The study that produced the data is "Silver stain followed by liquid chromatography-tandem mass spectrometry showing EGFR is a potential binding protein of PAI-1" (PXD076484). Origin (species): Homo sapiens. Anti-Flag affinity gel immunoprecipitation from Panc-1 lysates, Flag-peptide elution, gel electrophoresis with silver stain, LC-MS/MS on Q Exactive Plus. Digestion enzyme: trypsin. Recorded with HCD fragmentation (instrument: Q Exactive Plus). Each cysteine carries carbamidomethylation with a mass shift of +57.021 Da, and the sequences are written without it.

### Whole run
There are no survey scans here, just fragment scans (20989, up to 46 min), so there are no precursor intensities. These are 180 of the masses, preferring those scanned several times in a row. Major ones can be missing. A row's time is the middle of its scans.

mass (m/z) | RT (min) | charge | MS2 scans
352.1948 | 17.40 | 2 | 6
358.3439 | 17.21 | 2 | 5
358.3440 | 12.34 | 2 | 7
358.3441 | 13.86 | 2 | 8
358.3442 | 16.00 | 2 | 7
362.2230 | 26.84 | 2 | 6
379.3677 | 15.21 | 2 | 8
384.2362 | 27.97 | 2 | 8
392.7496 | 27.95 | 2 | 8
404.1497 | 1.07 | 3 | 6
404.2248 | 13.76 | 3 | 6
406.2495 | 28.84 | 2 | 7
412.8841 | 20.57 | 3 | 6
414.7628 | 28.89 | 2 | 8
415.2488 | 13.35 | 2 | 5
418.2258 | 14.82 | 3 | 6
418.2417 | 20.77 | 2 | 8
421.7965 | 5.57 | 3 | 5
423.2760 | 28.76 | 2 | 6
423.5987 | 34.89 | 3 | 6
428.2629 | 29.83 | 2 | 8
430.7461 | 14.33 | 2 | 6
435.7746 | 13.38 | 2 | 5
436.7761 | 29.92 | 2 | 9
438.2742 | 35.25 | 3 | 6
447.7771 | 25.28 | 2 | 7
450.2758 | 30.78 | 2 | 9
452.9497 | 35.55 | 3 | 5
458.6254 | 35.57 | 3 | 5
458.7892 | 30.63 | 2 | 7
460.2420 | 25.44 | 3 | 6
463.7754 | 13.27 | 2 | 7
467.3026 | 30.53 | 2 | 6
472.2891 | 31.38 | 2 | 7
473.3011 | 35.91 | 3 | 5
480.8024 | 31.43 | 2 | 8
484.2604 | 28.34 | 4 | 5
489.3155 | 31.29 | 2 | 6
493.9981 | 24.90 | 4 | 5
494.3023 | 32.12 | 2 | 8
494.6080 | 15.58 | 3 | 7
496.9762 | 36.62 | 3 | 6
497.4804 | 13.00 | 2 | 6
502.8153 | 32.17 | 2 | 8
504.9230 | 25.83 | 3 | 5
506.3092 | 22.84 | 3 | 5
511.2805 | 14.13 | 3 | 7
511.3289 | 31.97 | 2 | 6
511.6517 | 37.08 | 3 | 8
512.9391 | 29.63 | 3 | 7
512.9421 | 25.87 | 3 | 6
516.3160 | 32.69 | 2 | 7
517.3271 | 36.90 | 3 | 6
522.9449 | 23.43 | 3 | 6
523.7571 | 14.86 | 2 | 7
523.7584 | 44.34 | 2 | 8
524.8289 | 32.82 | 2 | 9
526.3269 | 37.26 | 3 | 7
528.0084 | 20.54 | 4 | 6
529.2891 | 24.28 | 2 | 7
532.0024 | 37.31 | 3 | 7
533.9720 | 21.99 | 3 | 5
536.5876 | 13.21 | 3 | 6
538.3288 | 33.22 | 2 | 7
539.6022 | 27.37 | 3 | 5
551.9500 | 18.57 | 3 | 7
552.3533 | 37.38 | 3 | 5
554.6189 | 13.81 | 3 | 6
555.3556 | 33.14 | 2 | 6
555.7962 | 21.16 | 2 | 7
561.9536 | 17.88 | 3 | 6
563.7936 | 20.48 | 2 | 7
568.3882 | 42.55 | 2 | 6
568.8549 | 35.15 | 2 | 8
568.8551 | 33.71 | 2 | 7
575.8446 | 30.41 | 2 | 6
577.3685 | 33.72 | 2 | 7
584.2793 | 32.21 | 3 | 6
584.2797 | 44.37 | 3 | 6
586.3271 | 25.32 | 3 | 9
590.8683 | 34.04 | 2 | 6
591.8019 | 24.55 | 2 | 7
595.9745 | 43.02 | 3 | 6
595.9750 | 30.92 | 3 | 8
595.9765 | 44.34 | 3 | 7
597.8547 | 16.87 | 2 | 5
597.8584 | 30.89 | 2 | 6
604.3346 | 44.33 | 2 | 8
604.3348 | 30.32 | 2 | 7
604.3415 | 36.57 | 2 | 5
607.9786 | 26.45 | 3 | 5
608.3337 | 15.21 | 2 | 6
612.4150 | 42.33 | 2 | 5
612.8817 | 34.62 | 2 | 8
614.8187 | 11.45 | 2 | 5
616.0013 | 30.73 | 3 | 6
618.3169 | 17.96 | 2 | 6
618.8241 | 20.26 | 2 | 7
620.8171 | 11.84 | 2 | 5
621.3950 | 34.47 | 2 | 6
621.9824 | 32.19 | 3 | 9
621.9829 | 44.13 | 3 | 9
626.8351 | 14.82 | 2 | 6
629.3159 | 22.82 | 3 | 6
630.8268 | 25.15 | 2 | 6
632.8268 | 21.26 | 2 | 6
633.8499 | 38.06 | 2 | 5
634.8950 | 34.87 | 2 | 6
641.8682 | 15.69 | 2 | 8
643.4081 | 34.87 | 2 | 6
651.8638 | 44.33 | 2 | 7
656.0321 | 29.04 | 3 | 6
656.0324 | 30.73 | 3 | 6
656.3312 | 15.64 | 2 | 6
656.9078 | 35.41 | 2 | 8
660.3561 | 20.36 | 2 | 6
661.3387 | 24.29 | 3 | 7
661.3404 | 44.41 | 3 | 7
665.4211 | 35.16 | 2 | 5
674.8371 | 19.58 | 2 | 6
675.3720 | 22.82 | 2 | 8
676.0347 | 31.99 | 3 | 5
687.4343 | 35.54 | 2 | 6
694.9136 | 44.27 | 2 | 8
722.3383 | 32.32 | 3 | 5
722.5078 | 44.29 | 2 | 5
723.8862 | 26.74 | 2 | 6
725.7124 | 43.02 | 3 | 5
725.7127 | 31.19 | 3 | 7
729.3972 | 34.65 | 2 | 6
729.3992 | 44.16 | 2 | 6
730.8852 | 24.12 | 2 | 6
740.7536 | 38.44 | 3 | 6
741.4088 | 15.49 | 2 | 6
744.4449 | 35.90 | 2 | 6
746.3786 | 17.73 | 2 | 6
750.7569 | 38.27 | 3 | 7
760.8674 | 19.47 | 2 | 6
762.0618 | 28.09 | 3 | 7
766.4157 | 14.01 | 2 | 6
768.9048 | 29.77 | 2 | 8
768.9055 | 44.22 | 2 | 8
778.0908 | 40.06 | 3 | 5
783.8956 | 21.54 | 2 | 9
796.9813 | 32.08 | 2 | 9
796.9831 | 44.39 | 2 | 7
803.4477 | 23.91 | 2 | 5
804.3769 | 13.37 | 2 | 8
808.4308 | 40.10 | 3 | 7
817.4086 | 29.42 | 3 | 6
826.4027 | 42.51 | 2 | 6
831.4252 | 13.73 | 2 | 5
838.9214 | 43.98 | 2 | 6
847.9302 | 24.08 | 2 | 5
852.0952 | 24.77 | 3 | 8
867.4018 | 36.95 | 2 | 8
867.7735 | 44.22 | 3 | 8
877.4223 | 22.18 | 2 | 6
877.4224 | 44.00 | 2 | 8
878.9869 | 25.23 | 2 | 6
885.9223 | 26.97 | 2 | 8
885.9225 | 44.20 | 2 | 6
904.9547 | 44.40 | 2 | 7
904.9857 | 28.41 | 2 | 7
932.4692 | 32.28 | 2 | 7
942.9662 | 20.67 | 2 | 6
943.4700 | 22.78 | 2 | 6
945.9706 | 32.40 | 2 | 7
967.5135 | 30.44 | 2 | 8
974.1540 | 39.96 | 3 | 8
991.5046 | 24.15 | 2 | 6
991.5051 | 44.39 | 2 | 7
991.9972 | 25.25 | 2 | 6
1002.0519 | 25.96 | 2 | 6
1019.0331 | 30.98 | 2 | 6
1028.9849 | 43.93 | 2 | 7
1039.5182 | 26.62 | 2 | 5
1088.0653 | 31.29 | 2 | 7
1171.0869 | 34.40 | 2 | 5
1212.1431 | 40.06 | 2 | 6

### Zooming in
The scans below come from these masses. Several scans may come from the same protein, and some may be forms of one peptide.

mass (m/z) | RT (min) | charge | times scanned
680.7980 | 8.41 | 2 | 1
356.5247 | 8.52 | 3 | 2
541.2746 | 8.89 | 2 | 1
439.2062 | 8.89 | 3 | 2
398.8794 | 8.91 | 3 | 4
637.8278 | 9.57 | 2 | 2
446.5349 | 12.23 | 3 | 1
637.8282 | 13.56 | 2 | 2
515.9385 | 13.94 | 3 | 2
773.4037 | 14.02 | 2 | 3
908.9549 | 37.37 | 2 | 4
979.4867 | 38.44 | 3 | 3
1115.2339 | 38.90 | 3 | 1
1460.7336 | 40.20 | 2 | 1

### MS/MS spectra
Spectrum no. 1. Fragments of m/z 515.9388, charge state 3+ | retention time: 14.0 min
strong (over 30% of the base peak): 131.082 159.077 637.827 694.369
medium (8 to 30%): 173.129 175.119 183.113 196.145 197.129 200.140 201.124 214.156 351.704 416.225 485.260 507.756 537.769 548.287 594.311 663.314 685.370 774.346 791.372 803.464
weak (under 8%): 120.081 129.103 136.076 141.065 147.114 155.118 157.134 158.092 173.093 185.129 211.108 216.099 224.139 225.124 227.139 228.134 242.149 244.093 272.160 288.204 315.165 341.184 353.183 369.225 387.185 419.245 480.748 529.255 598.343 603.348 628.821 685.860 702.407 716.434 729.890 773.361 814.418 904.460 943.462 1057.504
Peptide candidates:
- SALSLNEESLGNRR 99%
Protein: Eukaryotic translation initiation factor 4B (EIF4B, P23588)
Peak annotations: a2 (131.08) | b2-H2O (141.07) | AL-CO internal (157.13) | y1-NH3 (158.09) | b2 (159.08) | LS-CO internal (173.13) | y1 (175.12) | LS-H2O internal (183.11) | AL internal (185.13) | LN-CO internal (200.14) | LS internal (201.12) | NE-CO internal (216.10) | LN internal (228.13) | NE internal (244.09) | b3 (272.16) | SLN internal (315.17) | b4-H2O (341.18) | y6^2 (351.70) | y7^2 (416.23) | y8^2 (480.75) | y4-NH3 (485.26) | y9-NH3^2 (529.26) | y9^2 (537.77) | y10^2 (594.31) | y5-NH3 (598.34) | y11-H2O^2 (628.82) | y11^2 (637.83) | y6-NH3 (685.37) | y12-NH3^2 (685.86) | y12^2 (694.37) | y6 (702.41) | y13^2 (729.89) | y7-NH3 (814.42) | y8-NH3 (943.46) | y9-NH3 (1057.50)

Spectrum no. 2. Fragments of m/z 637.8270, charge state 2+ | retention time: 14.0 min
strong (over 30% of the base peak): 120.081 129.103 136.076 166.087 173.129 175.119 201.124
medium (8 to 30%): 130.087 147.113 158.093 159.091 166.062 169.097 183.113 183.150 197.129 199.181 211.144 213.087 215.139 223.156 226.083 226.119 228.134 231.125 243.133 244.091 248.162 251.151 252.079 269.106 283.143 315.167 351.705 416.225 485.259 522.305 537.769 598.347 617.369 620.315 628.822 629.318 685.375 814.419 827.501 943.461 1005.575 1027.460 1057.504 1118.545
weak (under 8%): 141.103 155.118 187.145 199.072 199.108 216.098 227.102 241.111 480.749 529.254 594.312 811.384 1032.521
Compared with scan 1, this peptide measures about 271.16 Da lighter. The peaks in common include scan 1's y1, y6^2, y7^2, y8^2, y9^2 and y10^2.
Peptide candidates:
- SLNEESLGNRR 99%
Protein: Eukaryotic translation initiation factor 4B (EIF4B, P23588)
Peak annotations: y1-NH3 (158.09) | a2 (173.13) | y1 (175.12) | b2-H2O (183.11) | b2 (201.12) | NE-CO internal (216.10) | NE-H2O internal (226.08) | LN internal (228.13) | NE internal (244.09) | b3 (315.17) | y6^2 (351.71) | y7^2 (416.23) | y8^2 (480.75) | y4-NH3 (485.26) | y9-NH3^2 (529.25) | y9^2 (537.77) | y10^2 (594.31) | y5-NH3 (598.35) | precursor-H2O^2 (628.82) | precursor-NH3^2 (629.32) | y6-NH3 (685.38) | y7-NH3 (814.42) | y8-NH3 (943.46) | y9-NH3 (1057.50)

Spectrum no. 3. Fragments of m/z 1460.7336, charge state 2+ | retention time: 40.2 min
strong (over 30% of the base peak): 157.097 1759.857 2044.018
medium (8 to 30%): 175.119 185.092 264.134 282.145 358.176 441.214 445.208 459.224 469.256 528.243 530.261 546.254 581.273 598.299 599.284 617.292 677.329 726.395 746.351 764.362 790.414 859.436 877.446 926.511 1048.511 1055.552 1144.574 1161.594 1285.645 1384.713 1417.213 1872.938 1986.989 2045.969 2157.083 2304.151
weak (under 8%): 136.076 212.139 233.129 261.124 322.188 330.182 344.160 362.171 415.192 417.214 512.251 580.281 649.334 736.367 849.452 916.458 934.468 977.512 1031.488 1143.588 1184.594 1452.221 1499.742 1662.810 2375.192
Peptide candidates:
- SPPYTAFLGNLPYDVTEESIKEFFR 99%
Protein: Eukaryotic translation initiation factor 4B (EIF4B, P23588)
Peak annotations: Y immonium (136.08) | a2 (157.10) | y1 (175.12) | b2 (185.09) | PY-CO internal (233.13) | PY internal (261.12) | b3-H2O (264.13) | b3 (282.15) | y2 (322.19) | PYT-H2O internal (344.16) | PPY internal (358.18) | PYT internal (362.17) | a4 (417.21) | b4 (445.21) | PPYT internal (459.22) | y3 (469.26) | b5-H2O (528.24) | PPYTA internal (530.26) | b5 (546.25) | PYTAF internal (580.28) | y4-NH3 (581.27) | y4 (598.30) | b6-H2O (599.28) | b6 (617.29) | PPYTAF internal (677.33) | y5 (726.40) | a7 (736.37) | b7-H2O (746.35) | b7 (764.36) | a8 (849.45) | b8-H2O (859.44) | b8 (877.45) | b9-H2O (916.46) | y7 (926.51) | b9 (934.47) | b10-NH3 (1031.49) | b10 (1048.51) | y8 (1055.55) | b11-H2O (1143.59) | b11-NH3 (1144.57) | b11 (1161.59) | y9 (1184.59) | y10 (1285.65) | y11 (1384.71) | y24^2 (1417.21) | precursor-NH3^2 (1452.22) | y12 (1499.74) | y13 (1662.81) | y14 (1759.86) | y15 (1872.94) | y16 (1986.99) | y17 (2044.02) | y18 (2157.08) | y19 (2304.15) | y20 (2375.19)

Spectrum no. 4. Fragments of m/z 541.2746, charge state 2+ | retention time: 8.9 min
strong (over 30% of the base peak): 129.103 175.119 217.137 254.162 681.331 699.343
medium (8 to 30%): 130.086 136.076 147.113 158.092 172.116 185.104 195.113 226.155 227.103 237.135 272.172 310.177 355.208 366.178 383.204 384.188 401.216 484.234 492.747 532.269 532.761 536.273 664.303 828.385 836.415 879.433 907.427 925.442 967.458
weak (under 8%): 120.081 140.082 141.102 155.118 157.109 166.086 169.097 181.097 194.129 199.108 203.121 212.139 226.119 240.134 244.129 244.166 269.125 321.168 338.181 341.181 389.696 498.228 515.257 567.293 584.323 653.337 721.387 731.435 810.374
Peptide candidates:
- PREPSNPER 99%
Protein: Eukaryotic translation initiation factor 4B (EIF4B, P23588)
Peak annotations: y1-H2O (157.11) | y1-NH3 (158.09) | y1 (175.12) | EP-CO internal (199.11) | EP internal (227.10) | b2-NH3 (237.14) | b2 (254.16) | a3 (355.21) | b3-NH3 (366.18) | b3 (383.20) | y3-NH3 (384.19) | b7^2 (389.70) | y3 (401.22) | y8-NH3^2 (484.23) | y8^2 (492.75) | y4-NH3 (498.23) | y4 (515.26) | precursor-H2O^2 (532.27) | precursor-NH3^2 (532.76) | b5 (567.29) | a6 (653.34) | b6-NH3 (664.30) | b6 (681.33) | y6 (699.34) | y7-H2O (810.37) | y7 (828.39) | a8 (879.43) | b8 (907.43) | y8-NH3 (967.46)

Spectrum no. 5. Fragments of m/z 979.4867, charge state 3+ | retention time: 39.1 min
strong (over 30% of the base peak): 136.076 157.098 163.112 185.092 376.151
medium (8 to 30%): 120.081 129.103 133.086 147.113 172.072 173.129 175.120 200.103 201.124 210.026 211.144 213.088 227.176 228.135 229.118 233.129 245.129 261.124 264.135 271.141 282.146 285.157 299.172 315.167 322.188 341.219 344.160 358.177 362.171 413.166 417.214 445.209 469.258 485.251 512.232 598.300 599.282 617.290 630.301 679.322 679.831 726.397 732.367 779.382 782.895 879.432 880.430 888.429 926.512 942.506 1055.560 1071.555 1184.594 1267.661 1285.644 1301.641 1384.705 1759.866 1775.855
Relative to scan 3, the neutral mass is about 15.99 Da heavier. Shared peaks include scan 3's y3, y4, y5, y7, y8, y9, y10 and y11. Shifted by that mass: scan 3's y14 to 1775.86.
Peptide candidates:
- SPPYTAFLGNLP(ox)YDVTEESIKEFFR 70%
Protein: Eukaryotic translation initiation factor 4B (EIF4B, P23588), if the peptide is right
Peak annotations: F immonium (120.08) | Y immonium (136.08) | a2 (157.10) | GN internal (172.07) | VT-CO internal (173.13) | y1 (175.12) | b2 (185.09) | VT internal (201.12) | NL internal (228.14) | PY-CO internal (233.13) | PY internal (261.12) | b3-H2O (264.14) | b3 (282.15) | LGN internal (285.16) | y2 (322.19) | PYT-H2O internal (344.16) | PPY internal (358.18) | PYT internal (362.17) | a4 (417.21) | b4 (445.21) | y3 (469.26) | y4 (598.30) | b6-H2O (599.28) | b6 (617.29) | y5 (726.40) | y14-H2O^2 (879.43) | y14^2 (888.43) | y7 (926.51) | y8 (1055.56) | y9 (1184.59) | y10 (1285.64) | y11 (1384.71) | y14 (1775.86)

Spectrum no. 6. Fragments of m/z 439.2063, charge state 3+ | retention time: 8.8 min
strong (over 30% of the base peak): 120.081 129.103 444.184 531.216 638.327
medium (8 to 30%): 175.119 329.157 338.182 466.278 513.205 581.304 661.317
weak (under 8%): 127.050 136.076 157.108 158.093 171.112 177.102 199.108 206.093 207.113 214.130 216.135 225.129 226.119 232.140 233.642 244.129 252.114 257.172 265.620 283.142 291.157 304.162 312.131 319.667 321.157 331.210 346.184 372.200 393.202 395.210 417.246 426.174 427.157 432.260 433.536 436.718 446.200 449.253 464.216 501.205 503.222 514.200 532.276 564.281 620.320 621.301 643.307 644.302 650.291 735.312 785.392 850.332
Peptide candidates:
- RGDDSFGDKYR 99%
Protein: Eukaryotic translation initiation factor 4B (EIF4B, P23588)
Peak annotations: F immonium (120.08) | Y immonium (136.08) | y1-H2O (157.11) | y1-NH3 (158.09) | y1 (175.12) | b2 (214.13) | DK-CO internal (216.14) | y3-NH3^2 (225.13) | y3^2 (233.64) | DK internal (244.13) | y4^2 (291.16) | b3-NH3 (312.13) | y5^2 (319.67) | y2-NH3 (321.16) | b3 (329.16) | y2 (338.18) | y6^2 (393.20) | b4-H2O (426.17) | b4-NH3 (427.16) | y7^2 (436.72) | b4 (444.18) | y3-NH3 (449.25) | GDKY internal (464.22) | y3 (466.28) | a5 (503.22) | b5-H2O (513.21) | b5 (531.22) | y4-NH3 (564.28) | y4 (581.30) | y5-H2O (620.32) | y5-NH3 (621.30) | y5 (638.33) | b7 (735.31) | y6 (785.39) | b8 (850.33)

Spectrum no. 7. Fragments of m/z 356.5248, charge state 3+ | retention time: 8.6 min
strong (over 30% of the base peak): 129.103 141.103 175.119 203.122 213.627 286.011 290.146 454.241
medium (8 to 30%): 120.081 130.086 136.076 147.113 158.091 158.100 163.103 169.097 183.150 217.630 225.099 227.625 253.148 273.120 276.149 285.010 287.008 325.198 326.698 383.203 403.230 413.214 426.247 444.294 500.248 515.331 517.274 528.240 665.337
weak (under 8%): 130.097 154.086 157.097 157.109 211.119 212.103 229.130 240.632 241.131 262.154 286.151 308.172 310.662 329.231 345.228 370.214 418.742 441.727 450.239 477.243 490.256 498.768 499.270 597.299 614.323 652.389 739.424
Peptide candidates:
- (+26)-AAREPNIDR 90%
Protein: Eukaryotic translation initiation factor 4B (EIF4B, P23588)
Peak annotations: a2 (141.10) | y1-H2O (157.11) | y1-NH3 (158.09) | b3^2 (163.10) | b2 (169.10) | y1 (175.12) | PN internal (212.10) | b4^2 (227.63) | y2-NH3 (273.12) | b5^2 (276.15) | RE internal (286.15) | y2 (290.15) | b3-NH3 (308.17) | b3 (325.20) | REP internal (383.20) | y3 (403.23) | a4 (426.25) | y7-NH3^2 (441.73) | y7^2 (450.24) | b4 (454.24) | y8-NH3^2 (477.24) | y4-NH3 (500.25) | y4 (517.27) | y5-NH3 (597.30) | y5 (614.32) | b6 (665.34)

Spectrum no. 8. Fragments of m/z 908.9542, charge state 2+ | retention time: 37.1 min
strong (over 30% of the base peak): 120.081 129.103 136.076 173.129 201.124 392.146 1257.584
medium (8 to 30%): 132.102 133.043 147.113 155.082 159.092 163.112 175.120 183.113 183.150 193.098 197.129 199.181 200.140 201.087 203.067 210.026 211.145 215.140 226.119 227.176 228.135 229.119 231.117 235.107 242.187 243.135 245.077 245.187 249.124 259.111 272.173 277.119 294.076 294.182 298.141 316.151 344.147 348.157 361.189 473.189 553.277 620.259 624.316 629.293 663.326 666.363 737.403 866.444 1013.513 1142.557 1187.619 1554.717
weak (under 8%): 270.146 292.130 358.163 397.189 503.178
Peptide candidates:
- LKGFGYAEFEDLDSLL 99%
Protein: Eukaryotic translation initiation factor 4B (EIF4B, P23588)
Peak annotations: F immonium (120.08) | y1 (132.10) | Y immonium (136.08) | y2-H2O (227.18) | b2 (242.19) | y2 (245.19) | GYA internal (292.13) | LDS-H2O internal (298.14) | LDS internal (316.15) | DLD internal (344.15) | AEF internal (348.16) | EDL internal (358.16) | FED internal (392.15) | EDLD internal (473.19) | b11^2 (629.29) | b6 (666.36) | b7 (737.40) | b8 (866.44) | b9 (1013.51) | b10 (1142.56) | b11 (1257.58) | b14-H2O (1554.72)

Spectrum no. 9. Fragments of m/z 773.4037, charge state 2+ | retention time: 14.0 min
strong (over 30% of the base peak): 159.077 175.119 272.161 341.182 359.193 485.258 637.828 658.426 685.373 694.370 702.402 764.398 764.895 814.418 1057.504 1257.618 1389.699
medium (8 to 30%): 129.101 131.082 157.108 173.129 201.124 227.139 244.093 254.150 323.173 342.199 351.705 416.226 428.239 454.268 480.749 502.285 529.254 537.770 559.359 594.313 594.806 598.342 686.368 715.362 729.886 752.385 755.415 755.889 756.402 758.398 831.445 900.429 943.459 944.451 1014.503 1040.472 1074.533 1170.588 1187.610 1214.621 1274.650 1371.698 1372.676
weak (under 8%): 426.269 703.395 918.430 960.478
Same neutral mass as scan 1, in a different charge state and at about the same time. The peaks in common include scan 1's y6, y7^2, y8^2, y9^2, y10^2, y11^2, y12^2 and y13^2.
Peptide candidates:
- SALSLNEESLGNRR 99%
Protein: Eukaryotic translation initiation factor 4B (EIF4B, P23588)
Peak annotations: a2 (131.08) | y1-H2O (157.11) | b2 (159.08) | LS-CO internal (173.13) | y1 (175.12) | LS internal (201.12) | NE internal (244.09) | b3-H2O (254.15) | b3 (272.16) | b4-H2O (341.18) | b4 (359.19) | y7^2 (416.23) | y3-NH3 (428.24) | b5-H2O (454.27) | y8^2 (480.75) | y4-NH3 (485.26) | y4 (502.29) | y9-NH3^2 (529.25) | y9^2 (537.77) | y10^2 (594.31) | y5-NH3 (598.34) | y11^2 (637.83) | y6-NH3 (685.37) | y12^2 (694.37) | y6 (702.40) | b7 (715.36) | y13^2 (729.89) | precursor-H2O^2 (764.40) | precursor-NH3^2 (764.90) | y7-NH3 (814.42) | y7 (831.45) | y8-NH3 (943.46) | y8 (960.48) | y9-NH3 (1057.50) | y9 (1074.53) | y10-NH3 (1170.59) | y10 (1187.61) | y11-NH3 (1257.62) | y11 (1274.65) | b13 (1371.70)

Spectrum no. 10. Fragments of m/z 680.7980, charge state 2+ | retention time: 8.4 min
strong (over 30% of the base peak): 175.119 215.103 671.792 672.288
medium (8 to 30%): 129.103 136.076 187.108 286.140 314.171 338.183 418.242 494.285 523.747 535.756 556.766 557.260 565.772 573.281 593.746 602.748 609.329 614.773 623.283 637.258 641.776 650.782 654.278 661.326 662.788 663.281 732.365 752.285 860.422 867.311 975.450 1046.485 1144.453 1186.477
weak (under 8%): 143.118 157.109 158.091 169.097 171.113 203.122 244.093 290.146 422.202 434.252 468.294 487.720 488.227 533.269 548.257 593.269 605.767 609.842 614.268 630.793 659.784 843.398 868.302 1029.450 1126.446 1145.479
Peptide candidates:
- DDYSRDDYRR 99%
Protein: Eukaryotic translation initiation factor 4B (EIF4B, P23588)
Peak annotations: Y immonium (136.08) | y1-H2O (157.11) | y1-NH3 (158.09) | y1 (175.12) | y3 (494.29) | y8-H2O^2 (556.77) | y8-NH3^2 (557.26) | y8^2 (565.77) | b9^2 (593.75) | y9-NH3^2 (614.77) | y9^2 (623.28) | b5 (637.26) | precursor-H2O^2 (671.79) | precursor-NH3^2 (672.29) | b6 (752.29) | b7 (867.31) | b9 (1186.48)

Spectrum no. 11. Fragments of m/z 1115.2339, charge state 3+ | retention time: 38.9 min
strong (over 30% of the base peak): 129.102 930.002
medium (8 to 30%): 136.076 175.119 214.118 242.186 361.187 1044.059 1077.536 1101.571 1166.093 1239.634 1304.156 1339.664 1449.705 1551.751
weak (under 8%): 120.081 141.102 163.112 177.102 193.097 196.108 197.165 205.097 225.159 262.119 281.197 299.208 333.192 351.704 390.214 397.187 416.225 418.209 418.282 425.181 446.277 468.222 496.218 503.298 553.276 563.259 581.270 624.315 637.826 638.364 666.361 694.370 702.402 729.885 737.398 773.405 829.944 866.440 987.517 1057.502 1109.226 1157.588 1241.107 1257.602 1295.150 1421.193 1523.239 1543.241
Against scan 8, this peptide measures about 1526.79 Da heavier. Shared peaks include that scan's b2, b6, b7 and b8.
Peptide candidates:
- LKGFGYAEFEDLDSLLSALSLNEESLGNRR 99%
Protein: Eukaryotic translation initiation factor 4B (EIF4B, P23588)
Peak annotations: F immonium (120.08) | Y immonium (136.08) | b3-H2O^2 (141.10) | y1 (175.12) | GF-CO internal (177.10) | GF internal (205.10) | b2-NH3 (225.16) | b2 (242.19) | GFG internal (262.12) | b3-H2O (281.20) | b3 (299.21) | KGF internal (333.19) | y6^2 (351.70) | KGFG internal (390.21) | y7^2 (416.23) | a4 (418.28) | GFGY internal (425.18) | b4 (446.28) | b5 (503.30) | y11^2 (637.83) | a6 (638.36) | b6 (666.36) | y12^2 (694.37) | y6 (702.40) | y13^2 (729.89) | b7 (737.40) | y14^2 (773.41) | y15^2 (829.94) | b8 (866.44) | y17^2 (930.00) | y18^2 (987.52) | y19^2 (1044.06) | y9-NH3 (1057.50) | y29^3 (1077.54) | y20^2 (1101.57) | precursor-H2O^3 (1109.23) | y21-NH3^2 (1157.59) | y21^2 (1166.09) | y22^2 (1239.63) | y23-H2O^2 (1295.15) | y23^2 (1304.16) | y24^2 (1339.66) | y25^2 (1421.19) | y26^2 (1449.71) | y27^2 (1523.24) | y28-NH3^2 (1543.24) | y28^2 (1551.75)

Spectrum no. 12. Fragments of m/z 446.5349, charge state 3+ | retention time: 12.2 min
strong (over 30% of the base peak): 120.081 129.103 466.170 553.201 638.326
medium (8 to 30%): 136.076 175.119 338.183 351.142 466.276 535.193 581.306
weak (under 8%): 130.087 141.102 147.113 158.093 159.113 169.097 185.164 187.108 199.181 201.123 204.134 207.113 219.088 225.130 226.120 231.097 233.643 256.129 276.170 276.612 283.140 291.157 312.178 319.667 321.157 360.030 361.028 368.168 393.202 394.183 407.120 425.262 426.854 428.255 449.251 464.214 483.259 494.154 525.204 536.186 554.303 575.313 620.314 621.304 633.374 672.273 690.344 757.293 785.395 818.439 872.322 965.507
Compared with scan 6, this peptide measures about 21.99 Da heavier. Shared peaks include scan 6's y3, y3^2, y4, y4^2, y5, y5^2, y6 and y6^2. Moved by the same mass: that scan's b3 to 351.14, b4 to 466.17, b5 to 553.20, b7 to 757.29, b8 to 872.32.
Peptide candidates:
- RGDDSFGDKYR plus a sodium ion in place of a proton (+21.982 Da), site not determined 90%
Protein: Eukaryotic translation initiation factor 4B (EIF4B, P23588)
Peak annotations: F immonium (120.08) | Y immonium (136.08) | y1-NH3 (158.09) | y1 (175.12) | y3-NH3^2 (225.13) | y3^2 (233.64) | y4^2 (291.16) | y5^2 (319.67) | y2-NH3 (321.16) | y2 (338.18) | b3 (351.14) | y6^2 (393.20) | y3-NH3 (449.25) | GDKY internal (464.21) | b4 (466.17) | y3 (466.28) | a5 (525.20) | b5-H2O (535.19) | b5 (553.20) | y4 (581.31) | y5-H2O (620.31) | y5-NH3 (621.30) | y5 (638.33) | b7 (757.29) | y6 (785.40) | b8 (872.32)

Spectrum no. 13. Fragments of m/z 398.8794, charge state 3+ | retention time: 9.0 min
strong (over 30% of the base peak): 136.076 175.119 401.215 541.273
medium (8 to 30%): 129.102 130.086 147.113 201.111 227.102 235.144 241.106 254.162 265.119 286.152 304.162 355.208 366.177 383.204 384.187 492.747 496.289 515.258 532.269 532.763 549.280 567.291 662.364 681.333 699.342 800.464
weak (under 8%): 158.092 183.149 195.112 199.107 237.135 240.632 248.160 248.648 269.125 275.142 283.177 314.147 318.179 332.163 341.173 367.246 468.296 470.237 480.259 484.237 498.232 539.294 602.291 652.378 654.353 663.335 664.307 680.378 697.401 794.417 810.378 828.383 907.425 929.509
Relative to scan 4, this peptide measures about 113.08 Da heavier. The peaks in common include that scan's y1, y3, y4, y6, y7 and y8^2. Shifted by that mass: that scan's b2 to 367.25 (b3 here), b3 to 496.29 (b4 here), b5 to 680.38 (b6 here), b6 to 794.42 (b7 here).
Peptide candidates:
- LPREPSNPER 99%
Protein: Eukaryotic translation initiation factor 4B (EIF4B, P23588)
Peak annotations: y1-NH3 (158.09) | y1 (175.12) | a2 (183.15) | EP-CO internal (199.11) | y3^2 (201.11) | EP internal (227.10) | b4^2 (248.65) | PR internal (254.16) | y2-H2O (286.15) | y2 (304.16) | y6-H2O^2 (341.17) | b3 (367.25) | y3-H2O (383.20) | y3-NH3 (384.19) | y3 (401.22) | a4 (468.30) | REPS internal (470.24) | PREP internal (480.26) | y8-NH3^2 (484.24) | y8^2 (492.75) | b4 (496.29) | y4-NH3 (498.23) | y4 (515.26) | y9-H2O^2 (532.27) | y9-NH3^2 (532.76) | y9^2 (541.27) | PREPS internal (567.29) | y5 (602.29) | a6 (652.38) | b6-H2O (662.36) | b6 (680.38) | y6-H2O (681.33) | y6 (699.34) | b7 (794.42) | y7-H2O (810.38) | y7 (828.38)

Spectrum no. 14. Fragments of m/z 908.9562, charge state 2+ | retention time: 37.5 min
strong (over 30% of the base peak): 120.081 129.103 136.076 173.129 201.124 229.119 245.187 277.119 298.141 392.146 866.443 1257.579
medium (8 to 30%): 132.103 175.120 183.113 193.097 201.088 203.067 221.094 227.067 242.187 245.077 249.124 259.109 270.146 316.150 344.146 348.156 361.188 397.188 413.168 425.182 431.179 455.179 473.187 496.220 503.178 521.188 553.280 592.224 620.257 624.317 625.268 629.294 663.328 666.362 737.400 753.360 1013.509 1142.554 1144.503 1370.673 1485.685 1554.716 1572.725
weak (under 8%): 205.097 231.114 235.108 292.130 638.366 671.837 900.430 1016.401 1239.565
Same precursor as scan 8 and at about the same time. Shared peaks include scan 8's b7, b8, b9, b10, b11, b11^2, y1 and y2.
Peptide candidates:
- LKGFGYAEFEDLDSLL 99%
Protein: Eukaryotic translation initiation factor 4B (EIF4B, P23588)
Peak annotations: F immonium (120.08) | y1 (132.10) | Y immonium (136.08) | b2 (242.19) | y2 (245.19) | GYA internal (292.13) | LDS-H2O internal (298.14) | LDS internal (316.15) | DLD internal (344.15) | AEF internal (348.16) | FED internal (392.15) | GFGY internal (425.18) | DLDS internal (431.18) | EDLD internal (473.19) | EFED internal (521.19) | b11^2 (629.29) | a6 (638.37) | b6 (666.36) | b7 (737.40) | b8 (866.44) | b9 (1013.51) | b10 (1142.55) | b11-H2O (1239.57) | b11 (1257.58) | b12 (1370.67) | b13 (1485.69) | b14-H2O (1554.72) | b14 (1572.73)

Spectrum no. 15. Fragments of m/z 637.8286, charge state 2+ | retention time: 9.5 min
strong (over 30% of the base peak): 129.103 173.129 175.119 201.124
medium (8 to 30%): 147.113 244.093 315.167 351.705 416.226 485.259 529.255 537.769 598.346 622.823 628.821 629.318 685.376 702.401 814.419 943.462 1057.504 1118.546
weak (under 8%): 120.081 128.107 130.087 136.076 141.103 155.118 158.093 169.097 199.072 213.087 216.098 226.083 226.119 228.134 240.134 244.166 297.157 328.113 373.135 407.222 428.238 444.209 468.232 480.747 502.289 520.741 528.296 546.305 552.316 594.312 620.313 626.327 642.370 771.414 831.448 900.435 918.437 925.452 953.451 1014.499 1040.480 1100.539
Same precursor as scan 2, but 4 min earlier. Recurring here: that scan's b2, b3, y1, y6^2, y7^2, y8^2, y9^2 and y10^2.
Peptide candidates:
- SLNEESLGNRR 99%
Protein: Eukaryotic translation initiation factor 4B (EIF4B, P23588)
Peak annotations: y1-NH3 (158.09) | a2 (173.13) | y1 (175.12) | b2 (201.12) | NE-CO internal (216.10) | NE-H2O internal (226.08) | LN internal (228.13) | NE internal (244.09) | b3-H2O (297.16) | b3 (315.17) | y6^2 (351.71) | NEE internal (373.14) | y7-H2O^2 (407.22) | y7^2 (416.23) | y3-NH3 (428.24) | b4 (444.21) | y8^2 (480.75) | y4-NH3 (485.26) | y4 (502.29) | y9-NH3^2 (529.26) | y9^2 (537.77) | y10^2 (594.31) | y5-NH3 (598.35) | precursor-H2O^2 (628.82) | precursor-NH3^2 (629.32) | y6-NH3 (685.38) | y6 (702.40) | y7-NH3 (814.42) | y7 (831.45) | y8-NH3 (943.46) | y9-NH3 (1057.50) | b10 (1100.54)

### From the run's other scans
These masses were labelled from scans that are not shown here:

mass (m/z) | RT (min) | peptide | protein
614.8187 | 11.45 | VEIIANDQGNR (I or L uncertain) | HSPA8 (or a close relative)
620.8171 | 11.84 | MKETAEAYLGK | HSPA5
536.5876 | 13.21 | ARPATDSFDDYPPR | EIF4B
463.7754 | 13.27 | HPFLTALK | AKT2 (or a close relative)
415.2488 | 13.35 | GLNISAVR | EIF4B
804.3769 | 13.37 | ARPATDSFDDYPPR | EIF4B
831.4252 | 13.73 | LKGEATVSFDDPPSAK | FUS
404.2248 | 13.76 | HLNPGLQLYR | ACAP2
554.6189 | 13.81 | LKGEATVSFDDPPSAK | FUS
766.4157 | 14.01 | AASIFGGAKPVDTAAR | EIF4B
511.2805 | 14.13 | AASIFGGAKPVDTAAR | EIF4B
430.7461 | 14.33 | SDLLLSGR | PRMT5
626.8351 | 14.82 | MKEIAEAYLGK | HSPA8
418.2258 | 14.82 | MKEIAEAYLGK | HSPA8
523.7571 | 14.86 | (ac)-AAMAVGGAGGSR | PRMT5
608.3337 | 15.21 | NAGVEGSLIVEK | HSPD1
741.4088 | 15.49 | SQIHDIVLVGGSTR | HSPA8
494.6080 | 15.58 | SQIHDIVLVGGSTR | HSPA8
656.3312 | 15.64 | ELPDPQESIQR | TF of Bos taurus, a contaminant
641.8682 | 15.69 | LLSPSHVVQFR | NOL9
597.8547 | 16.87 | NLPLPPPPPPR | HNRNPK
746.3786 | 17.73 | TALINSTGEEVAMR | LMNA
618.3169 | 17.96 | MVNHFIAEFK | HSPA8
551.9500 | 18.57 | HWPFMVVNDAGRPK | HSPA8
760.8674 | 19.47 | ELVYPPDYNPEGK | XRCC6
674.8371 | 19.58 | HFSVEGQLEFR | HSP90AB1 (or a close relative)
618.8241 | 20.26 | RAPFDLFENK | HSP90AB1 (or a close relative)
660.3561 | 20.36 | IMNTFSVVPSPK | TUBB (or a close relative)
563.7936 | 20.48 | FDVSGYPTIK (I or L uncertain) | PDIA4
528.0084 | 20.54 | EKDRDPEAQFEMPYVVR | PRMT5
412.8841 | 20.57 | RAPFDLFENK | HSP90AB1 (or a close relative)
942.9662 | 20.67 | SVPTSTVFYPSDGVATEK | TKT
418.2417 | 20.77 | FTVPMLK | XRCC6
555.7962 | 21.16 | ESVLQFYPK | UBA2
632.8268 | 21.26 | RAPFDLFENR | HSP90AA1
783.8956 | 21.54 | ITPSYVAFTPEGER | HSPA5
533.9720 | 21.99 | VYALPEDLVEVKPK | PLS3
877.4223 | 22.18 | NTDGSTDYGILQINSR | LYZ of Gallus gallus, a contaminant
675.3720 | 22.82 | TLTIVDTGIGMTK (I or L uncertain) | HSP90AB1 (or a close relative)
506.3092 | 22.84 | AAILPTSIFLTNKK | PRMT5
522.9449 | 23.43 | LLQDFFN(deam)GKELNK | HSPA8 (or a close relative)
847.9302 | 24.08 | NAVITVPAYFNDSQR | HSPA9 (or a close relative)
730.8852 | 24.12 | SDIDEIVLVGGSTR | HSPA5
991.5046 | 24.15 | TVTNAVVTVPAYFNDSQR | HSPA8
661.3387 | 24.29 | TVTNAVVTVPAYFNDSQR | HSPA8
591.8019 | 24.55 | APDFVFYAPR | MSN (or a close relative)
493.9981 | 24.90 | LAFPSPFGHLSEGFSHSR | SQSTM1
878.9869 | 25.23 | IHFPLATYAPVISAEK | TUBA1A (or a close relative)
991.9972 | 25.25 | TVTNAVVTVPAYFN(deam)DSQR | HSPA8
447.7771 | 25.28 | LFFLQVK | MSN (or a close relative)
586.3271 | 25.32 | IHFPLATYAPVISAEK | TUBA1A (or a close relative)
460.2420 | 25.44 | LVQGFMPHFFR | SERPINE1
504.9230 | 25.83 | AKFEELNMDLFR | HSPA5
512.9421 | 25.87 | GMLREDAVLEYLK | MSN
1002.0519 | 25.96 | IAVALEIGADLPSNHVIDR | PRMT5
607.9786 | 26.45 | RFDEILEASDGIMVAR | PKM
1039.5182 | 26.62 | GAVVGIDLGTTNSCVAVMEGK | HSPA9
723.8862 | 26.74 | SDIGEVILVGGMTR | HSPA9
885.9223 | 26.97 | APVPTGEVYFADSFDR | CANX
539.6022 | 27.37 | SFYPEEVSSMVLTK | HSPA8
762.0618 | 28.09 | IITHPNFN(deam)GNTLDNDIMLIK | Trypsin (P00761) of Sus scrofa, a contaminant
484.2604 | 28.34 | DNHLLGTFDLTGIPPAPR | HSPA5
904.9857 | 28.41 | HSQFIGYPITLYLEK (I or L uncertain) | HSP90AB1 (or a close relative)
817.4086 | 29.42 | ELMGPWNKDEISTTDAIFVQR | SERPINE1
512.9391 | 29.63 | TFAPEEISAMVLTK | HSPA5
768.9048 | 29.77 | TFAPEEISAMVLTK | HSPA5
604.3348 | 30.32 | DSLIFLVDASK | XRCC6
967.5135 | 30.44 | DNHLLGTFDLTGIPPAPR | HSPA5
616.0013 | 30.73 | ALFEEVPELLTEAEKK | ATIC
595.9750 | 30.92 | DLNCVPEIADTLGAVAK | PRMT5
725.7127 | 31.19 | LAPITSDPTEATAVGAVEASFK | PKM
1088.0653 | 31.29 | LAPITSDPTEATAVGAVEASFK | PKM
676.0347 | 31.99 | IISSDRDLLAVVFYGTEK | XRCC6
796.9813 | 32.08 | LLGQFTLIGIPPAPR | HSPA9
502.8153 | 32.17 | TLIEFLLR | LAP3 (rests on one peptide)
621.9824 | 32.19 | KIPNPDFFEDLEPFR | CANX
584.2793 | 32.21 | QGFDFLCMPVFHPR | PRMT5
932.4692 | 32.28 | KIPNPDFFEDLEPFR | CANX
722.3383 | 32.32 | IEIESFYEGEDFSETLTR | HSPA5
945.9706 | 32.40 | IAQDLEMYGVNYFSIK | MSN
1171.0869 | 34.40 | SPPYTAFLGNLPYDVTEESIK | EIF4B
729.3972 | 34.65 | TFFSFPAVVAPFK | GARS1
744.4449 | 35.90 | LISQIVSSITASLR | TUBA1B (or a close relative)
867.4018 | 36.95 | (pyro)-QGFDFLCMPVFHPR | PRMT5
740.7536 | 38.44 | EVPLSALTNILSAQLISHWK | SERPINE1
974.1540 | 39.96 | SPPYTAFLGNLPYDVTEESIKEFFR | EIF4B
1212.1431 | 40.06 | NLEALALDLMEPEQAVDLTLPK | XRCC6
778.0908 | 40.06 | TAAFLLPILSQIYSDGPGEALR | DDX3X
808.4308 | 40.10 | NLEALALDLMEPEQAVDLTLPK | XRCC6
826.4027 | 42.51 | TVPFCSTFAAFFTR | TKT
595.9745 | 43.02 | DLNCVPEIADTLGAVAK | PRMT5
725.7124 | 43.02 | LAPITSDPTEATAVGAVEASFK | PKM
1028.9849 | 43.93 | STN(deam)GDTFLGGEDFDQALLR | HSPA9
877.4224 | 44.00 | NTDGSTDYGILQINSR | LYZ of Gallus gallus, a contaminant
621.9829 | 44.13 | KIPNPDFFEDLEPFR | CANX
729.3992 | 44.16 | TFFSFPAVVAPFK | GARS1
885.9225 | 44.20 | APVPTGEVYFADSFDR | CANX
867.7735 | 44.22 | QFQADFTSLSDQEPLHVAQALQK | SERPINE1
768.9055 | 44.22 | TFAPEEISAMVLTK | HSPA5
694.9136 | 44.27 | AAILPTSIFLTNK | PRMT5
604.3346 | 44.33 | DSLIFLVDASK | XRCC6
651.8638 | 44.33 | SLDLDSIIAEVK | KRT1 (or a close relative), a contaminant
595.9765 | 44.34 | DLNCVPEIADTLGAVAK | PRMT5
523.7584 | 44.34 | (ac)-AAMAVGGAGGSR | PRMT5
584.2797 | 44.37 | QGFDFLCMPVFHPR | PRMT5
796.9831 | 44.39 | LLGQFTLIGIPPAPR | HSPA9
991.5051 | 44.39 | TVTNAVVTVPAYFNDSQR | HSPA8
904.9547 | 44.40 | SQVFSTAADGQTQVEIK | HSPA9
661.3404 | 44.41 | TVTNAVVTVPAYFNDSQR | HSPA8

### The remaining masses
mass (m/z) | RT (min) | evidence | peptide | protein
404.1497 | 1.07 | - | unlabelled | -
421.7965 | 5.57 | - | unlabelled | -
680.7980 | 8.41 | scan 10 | DDYSRDDYRR | EIF4B
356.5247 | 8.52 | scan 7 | (+26)-AAREPNIDR | EIF4B
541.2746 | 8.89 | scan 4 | PREPSNPER | EIF4B
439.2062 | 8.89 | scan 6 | RGDDSFGDKYR | EIF4B
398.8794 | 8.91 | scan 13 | LPREPSNPER | EIF4B
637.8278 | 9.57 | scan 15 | SLNEESLGNRR | EIF4B
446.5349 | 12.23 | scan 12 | RGDDSFGDKYR with a sodium ion in place of a proton (+21.982 Da); the site is not settled | EIF4B
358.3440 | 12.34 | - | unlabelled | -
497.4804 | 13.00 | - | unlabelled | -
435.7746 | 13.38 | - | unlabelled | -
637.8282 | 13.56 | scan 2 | SLNEESLGNRR | EIF4B
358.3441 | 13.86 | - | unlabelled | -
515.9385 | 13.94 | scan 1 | SALSLNEESLGNRR | EIF4B
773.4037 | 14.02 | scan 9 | SALSLNEESLGNRR | EIF4B
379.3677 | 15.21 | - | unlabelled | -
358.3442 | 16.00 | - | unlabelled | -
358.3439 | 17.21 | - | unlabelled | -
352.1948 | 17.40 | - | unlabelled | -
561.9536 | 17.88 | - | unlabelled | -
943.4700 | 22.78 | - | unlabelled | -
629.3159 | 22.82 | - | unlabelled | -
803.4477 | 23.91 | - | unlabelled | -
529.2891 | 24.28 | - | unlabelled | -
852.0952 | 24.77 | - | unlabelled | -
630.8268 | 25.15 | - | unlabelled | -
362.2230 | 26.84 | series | probably an ethoxylated polymer, one of a series 44.026 Da apart in neutral mass | -
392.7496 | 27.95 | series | probably an ethoxylated polymer, one of a series 44.026 Da apart in neutral mass | -
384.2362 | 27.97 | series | probably an ethoxylated polymer, one of a series 44.026 Da apart in neutral mass | -
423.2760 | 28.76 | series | probably an ethoxylated polymer, one of a series 44.026 Da apart in neutral mass | -
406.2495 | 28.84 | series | probably an ethoxylated polymer, one of a series 44.026 Da apart in neutral mass | -
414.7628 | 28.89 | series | probably an ethoxylated polymer, one of a series 44.026 Da apart in neutral mass | -
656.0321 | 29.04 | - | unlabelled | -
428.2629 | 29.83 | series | probably an ethoxylated polymer, one of a series 44.026 Da apart in neutral mass | -
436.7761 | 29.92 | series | probably an ethoxylated polymer, one of a series 44.026 Da apart in neutral mass | -
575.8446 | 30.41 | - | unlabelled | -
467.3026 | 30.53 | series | probably an ethoxylated polymer, one of a series 44.026 Da apart in neutral mass | -
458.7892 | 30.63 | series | probably an ethoxylated polymer, one of a series 44.026 Da apart in neutral mass | -
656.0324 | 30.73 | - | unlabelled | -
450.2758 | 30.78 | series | probably an ethoxylated polymer, one of a series 44.026 Da apart in neutral mass | -
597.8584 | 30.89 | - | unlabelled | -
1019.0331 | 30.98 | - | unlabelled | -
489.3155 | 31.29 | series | probably an ethoxylated polymer, one of a series 44.026 Da apart in neutral mass | -
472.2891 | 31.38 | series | probably an ethoxylated polymer, one of a series 44.026 Da apart in neutral mass | -
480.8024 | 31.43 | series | probably an ethoxylated polymer, one of a series 44.026 Da apart in neutral mass | -
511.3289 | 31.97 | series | probably an ethoxylated polymer, one of a series 44.026 Da apart in neutral mass | -
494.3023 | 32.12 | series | probably an ethoxylated polymer, one of a series 44.026 Da apart in neutral mass | -
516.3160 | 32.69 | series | probably an ethoxylated polymer, one of a series 44.026 Da apart in neutral mass | -
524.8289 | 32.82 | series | probably an ethoxylated polymer, one of a series 44.026 Da apart in neutral mass | -
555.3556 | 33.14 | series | probably an ethoxylated polymer, one of a series 44.026 Da apart in neutral mass | -
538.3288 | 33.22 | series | probably an ethoxylated polymer, one of a series 44.026 Da apart in neutral mass | -
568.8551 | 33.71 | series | probably an ethoxylated polymer, one of a series 44.026 Da apart in neutral mass | -
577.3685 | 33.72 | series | probably an ethoxylated polymer, one of a series 44.026 Da apart in neutral mass | -
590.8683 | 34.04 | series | probably an ethoxylated polymer, one of a series 44.026 Da apart in neutral mass | -
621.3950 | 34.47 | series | probably an ethoxylated polymer, one of a series 44.026 Da apart in neutral mass | -
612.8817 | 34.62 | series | probably an ethoxylated polymer, one of a series 44.026 Da apart in neutral mass | -
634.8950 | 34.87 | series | probably an ethoxylated polymer, one of a series 44.026 Da apart in neutral mass | -
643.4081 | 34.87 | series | probably an ethoxylated polymer, one of a series 44.026 Da apart in neutral mass | -
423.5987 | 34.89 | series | probably an ethoxylated polymer, one of a series 44.026 Da apart in neutral mass | -
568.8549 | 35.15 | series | probably an ethoxylated polymer, one of a series 44.026 Da apart in neutral mass | -
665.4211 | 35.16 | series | probably an ethoxylated polymer, one of a series 44.026 Da apart in neutral mass | -
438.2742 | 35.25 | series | probably an ethoxylated polymer, one of a series 44.026 Da apart in neutral mass | -
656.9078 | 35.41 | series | probably an ethoxylated polymer, one of a series 44.026 Da apart in neutral mass | -
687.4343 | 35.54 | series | probably an ethoxylated polymer, one of a series 44.026 Da apart in neutral mass | -
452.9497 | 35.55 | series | probably an ethoxylated polymer, one of a series 44.026 Da apart in neutral mass | -
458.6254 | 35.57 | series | probably an ethoxylated polymer, one of a series 44.026 Da apart in neutral mass | -
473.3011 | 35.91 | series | probably an ethoxylated polymer, one of a series 44.026 Da apart in neutral mass | -
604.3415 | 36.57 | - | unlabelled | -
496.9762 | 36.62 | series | probably an ethoxylated polymer, one of a series 44.026 Da apart in neutral mass | -
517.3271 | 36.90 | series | probably an ethoxylated polymer, one of a series 44.026 Da apart in neutral mass | -
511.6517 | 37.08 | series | probably an ethoxylated polymer, one of a series 44.026 Da apart in neutral mass | -
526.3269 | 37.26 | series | probably an ethoxylated polymer, one of a series 44.026 Da apart in neutral mass | -
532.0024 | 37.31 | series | probably an ethoxylated polymer, one of a series 44.026 Da apart in neutral mass | -
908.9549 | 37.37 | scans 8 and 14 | LKGFGYAEFEDLDSLL | EIF4B
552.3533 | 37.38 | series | probably an ethoxylated polymer, one of a series 44.026 Da apart in neutral mass | -
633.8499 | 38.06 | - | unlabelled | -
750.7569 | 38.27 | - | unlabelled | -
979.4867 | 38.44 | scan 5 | SPPYTAFLGNLP(ox)YDVTEESIKEFFR (uncertain) | EIF4B, if the peptide is right
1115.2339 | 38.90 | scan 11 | LKGFGYAEFEDLDSLLSALSLNEESLGNRR | EIF4B
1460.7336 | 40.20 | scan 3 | SPPYTAFLGNLPYDVTEESIKEFFR | EIF4B
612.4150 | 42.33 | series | probably an ethoxylated polymer, one of a series 44.026 Da apart in neutral mass | -
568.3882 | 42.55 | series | probably an ethoxylated polymer, one of a series 44.026 Da apart in neutral mass | -
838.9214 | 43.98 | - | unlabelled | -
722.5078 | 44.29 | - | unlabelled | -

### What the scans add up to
- Scans 1, 2, 3, 4, 6, 7, 8, 9, 10, 11, 12, 13, 14 and 15: 10 peptides of Eukaryotic translation initiation factor 4B (EIF4B, P23588). These scans cover residues 79-87, 93-117, 126-165, 215-225 and 314-323 of its 611 residues. Scan 5 may belong here too.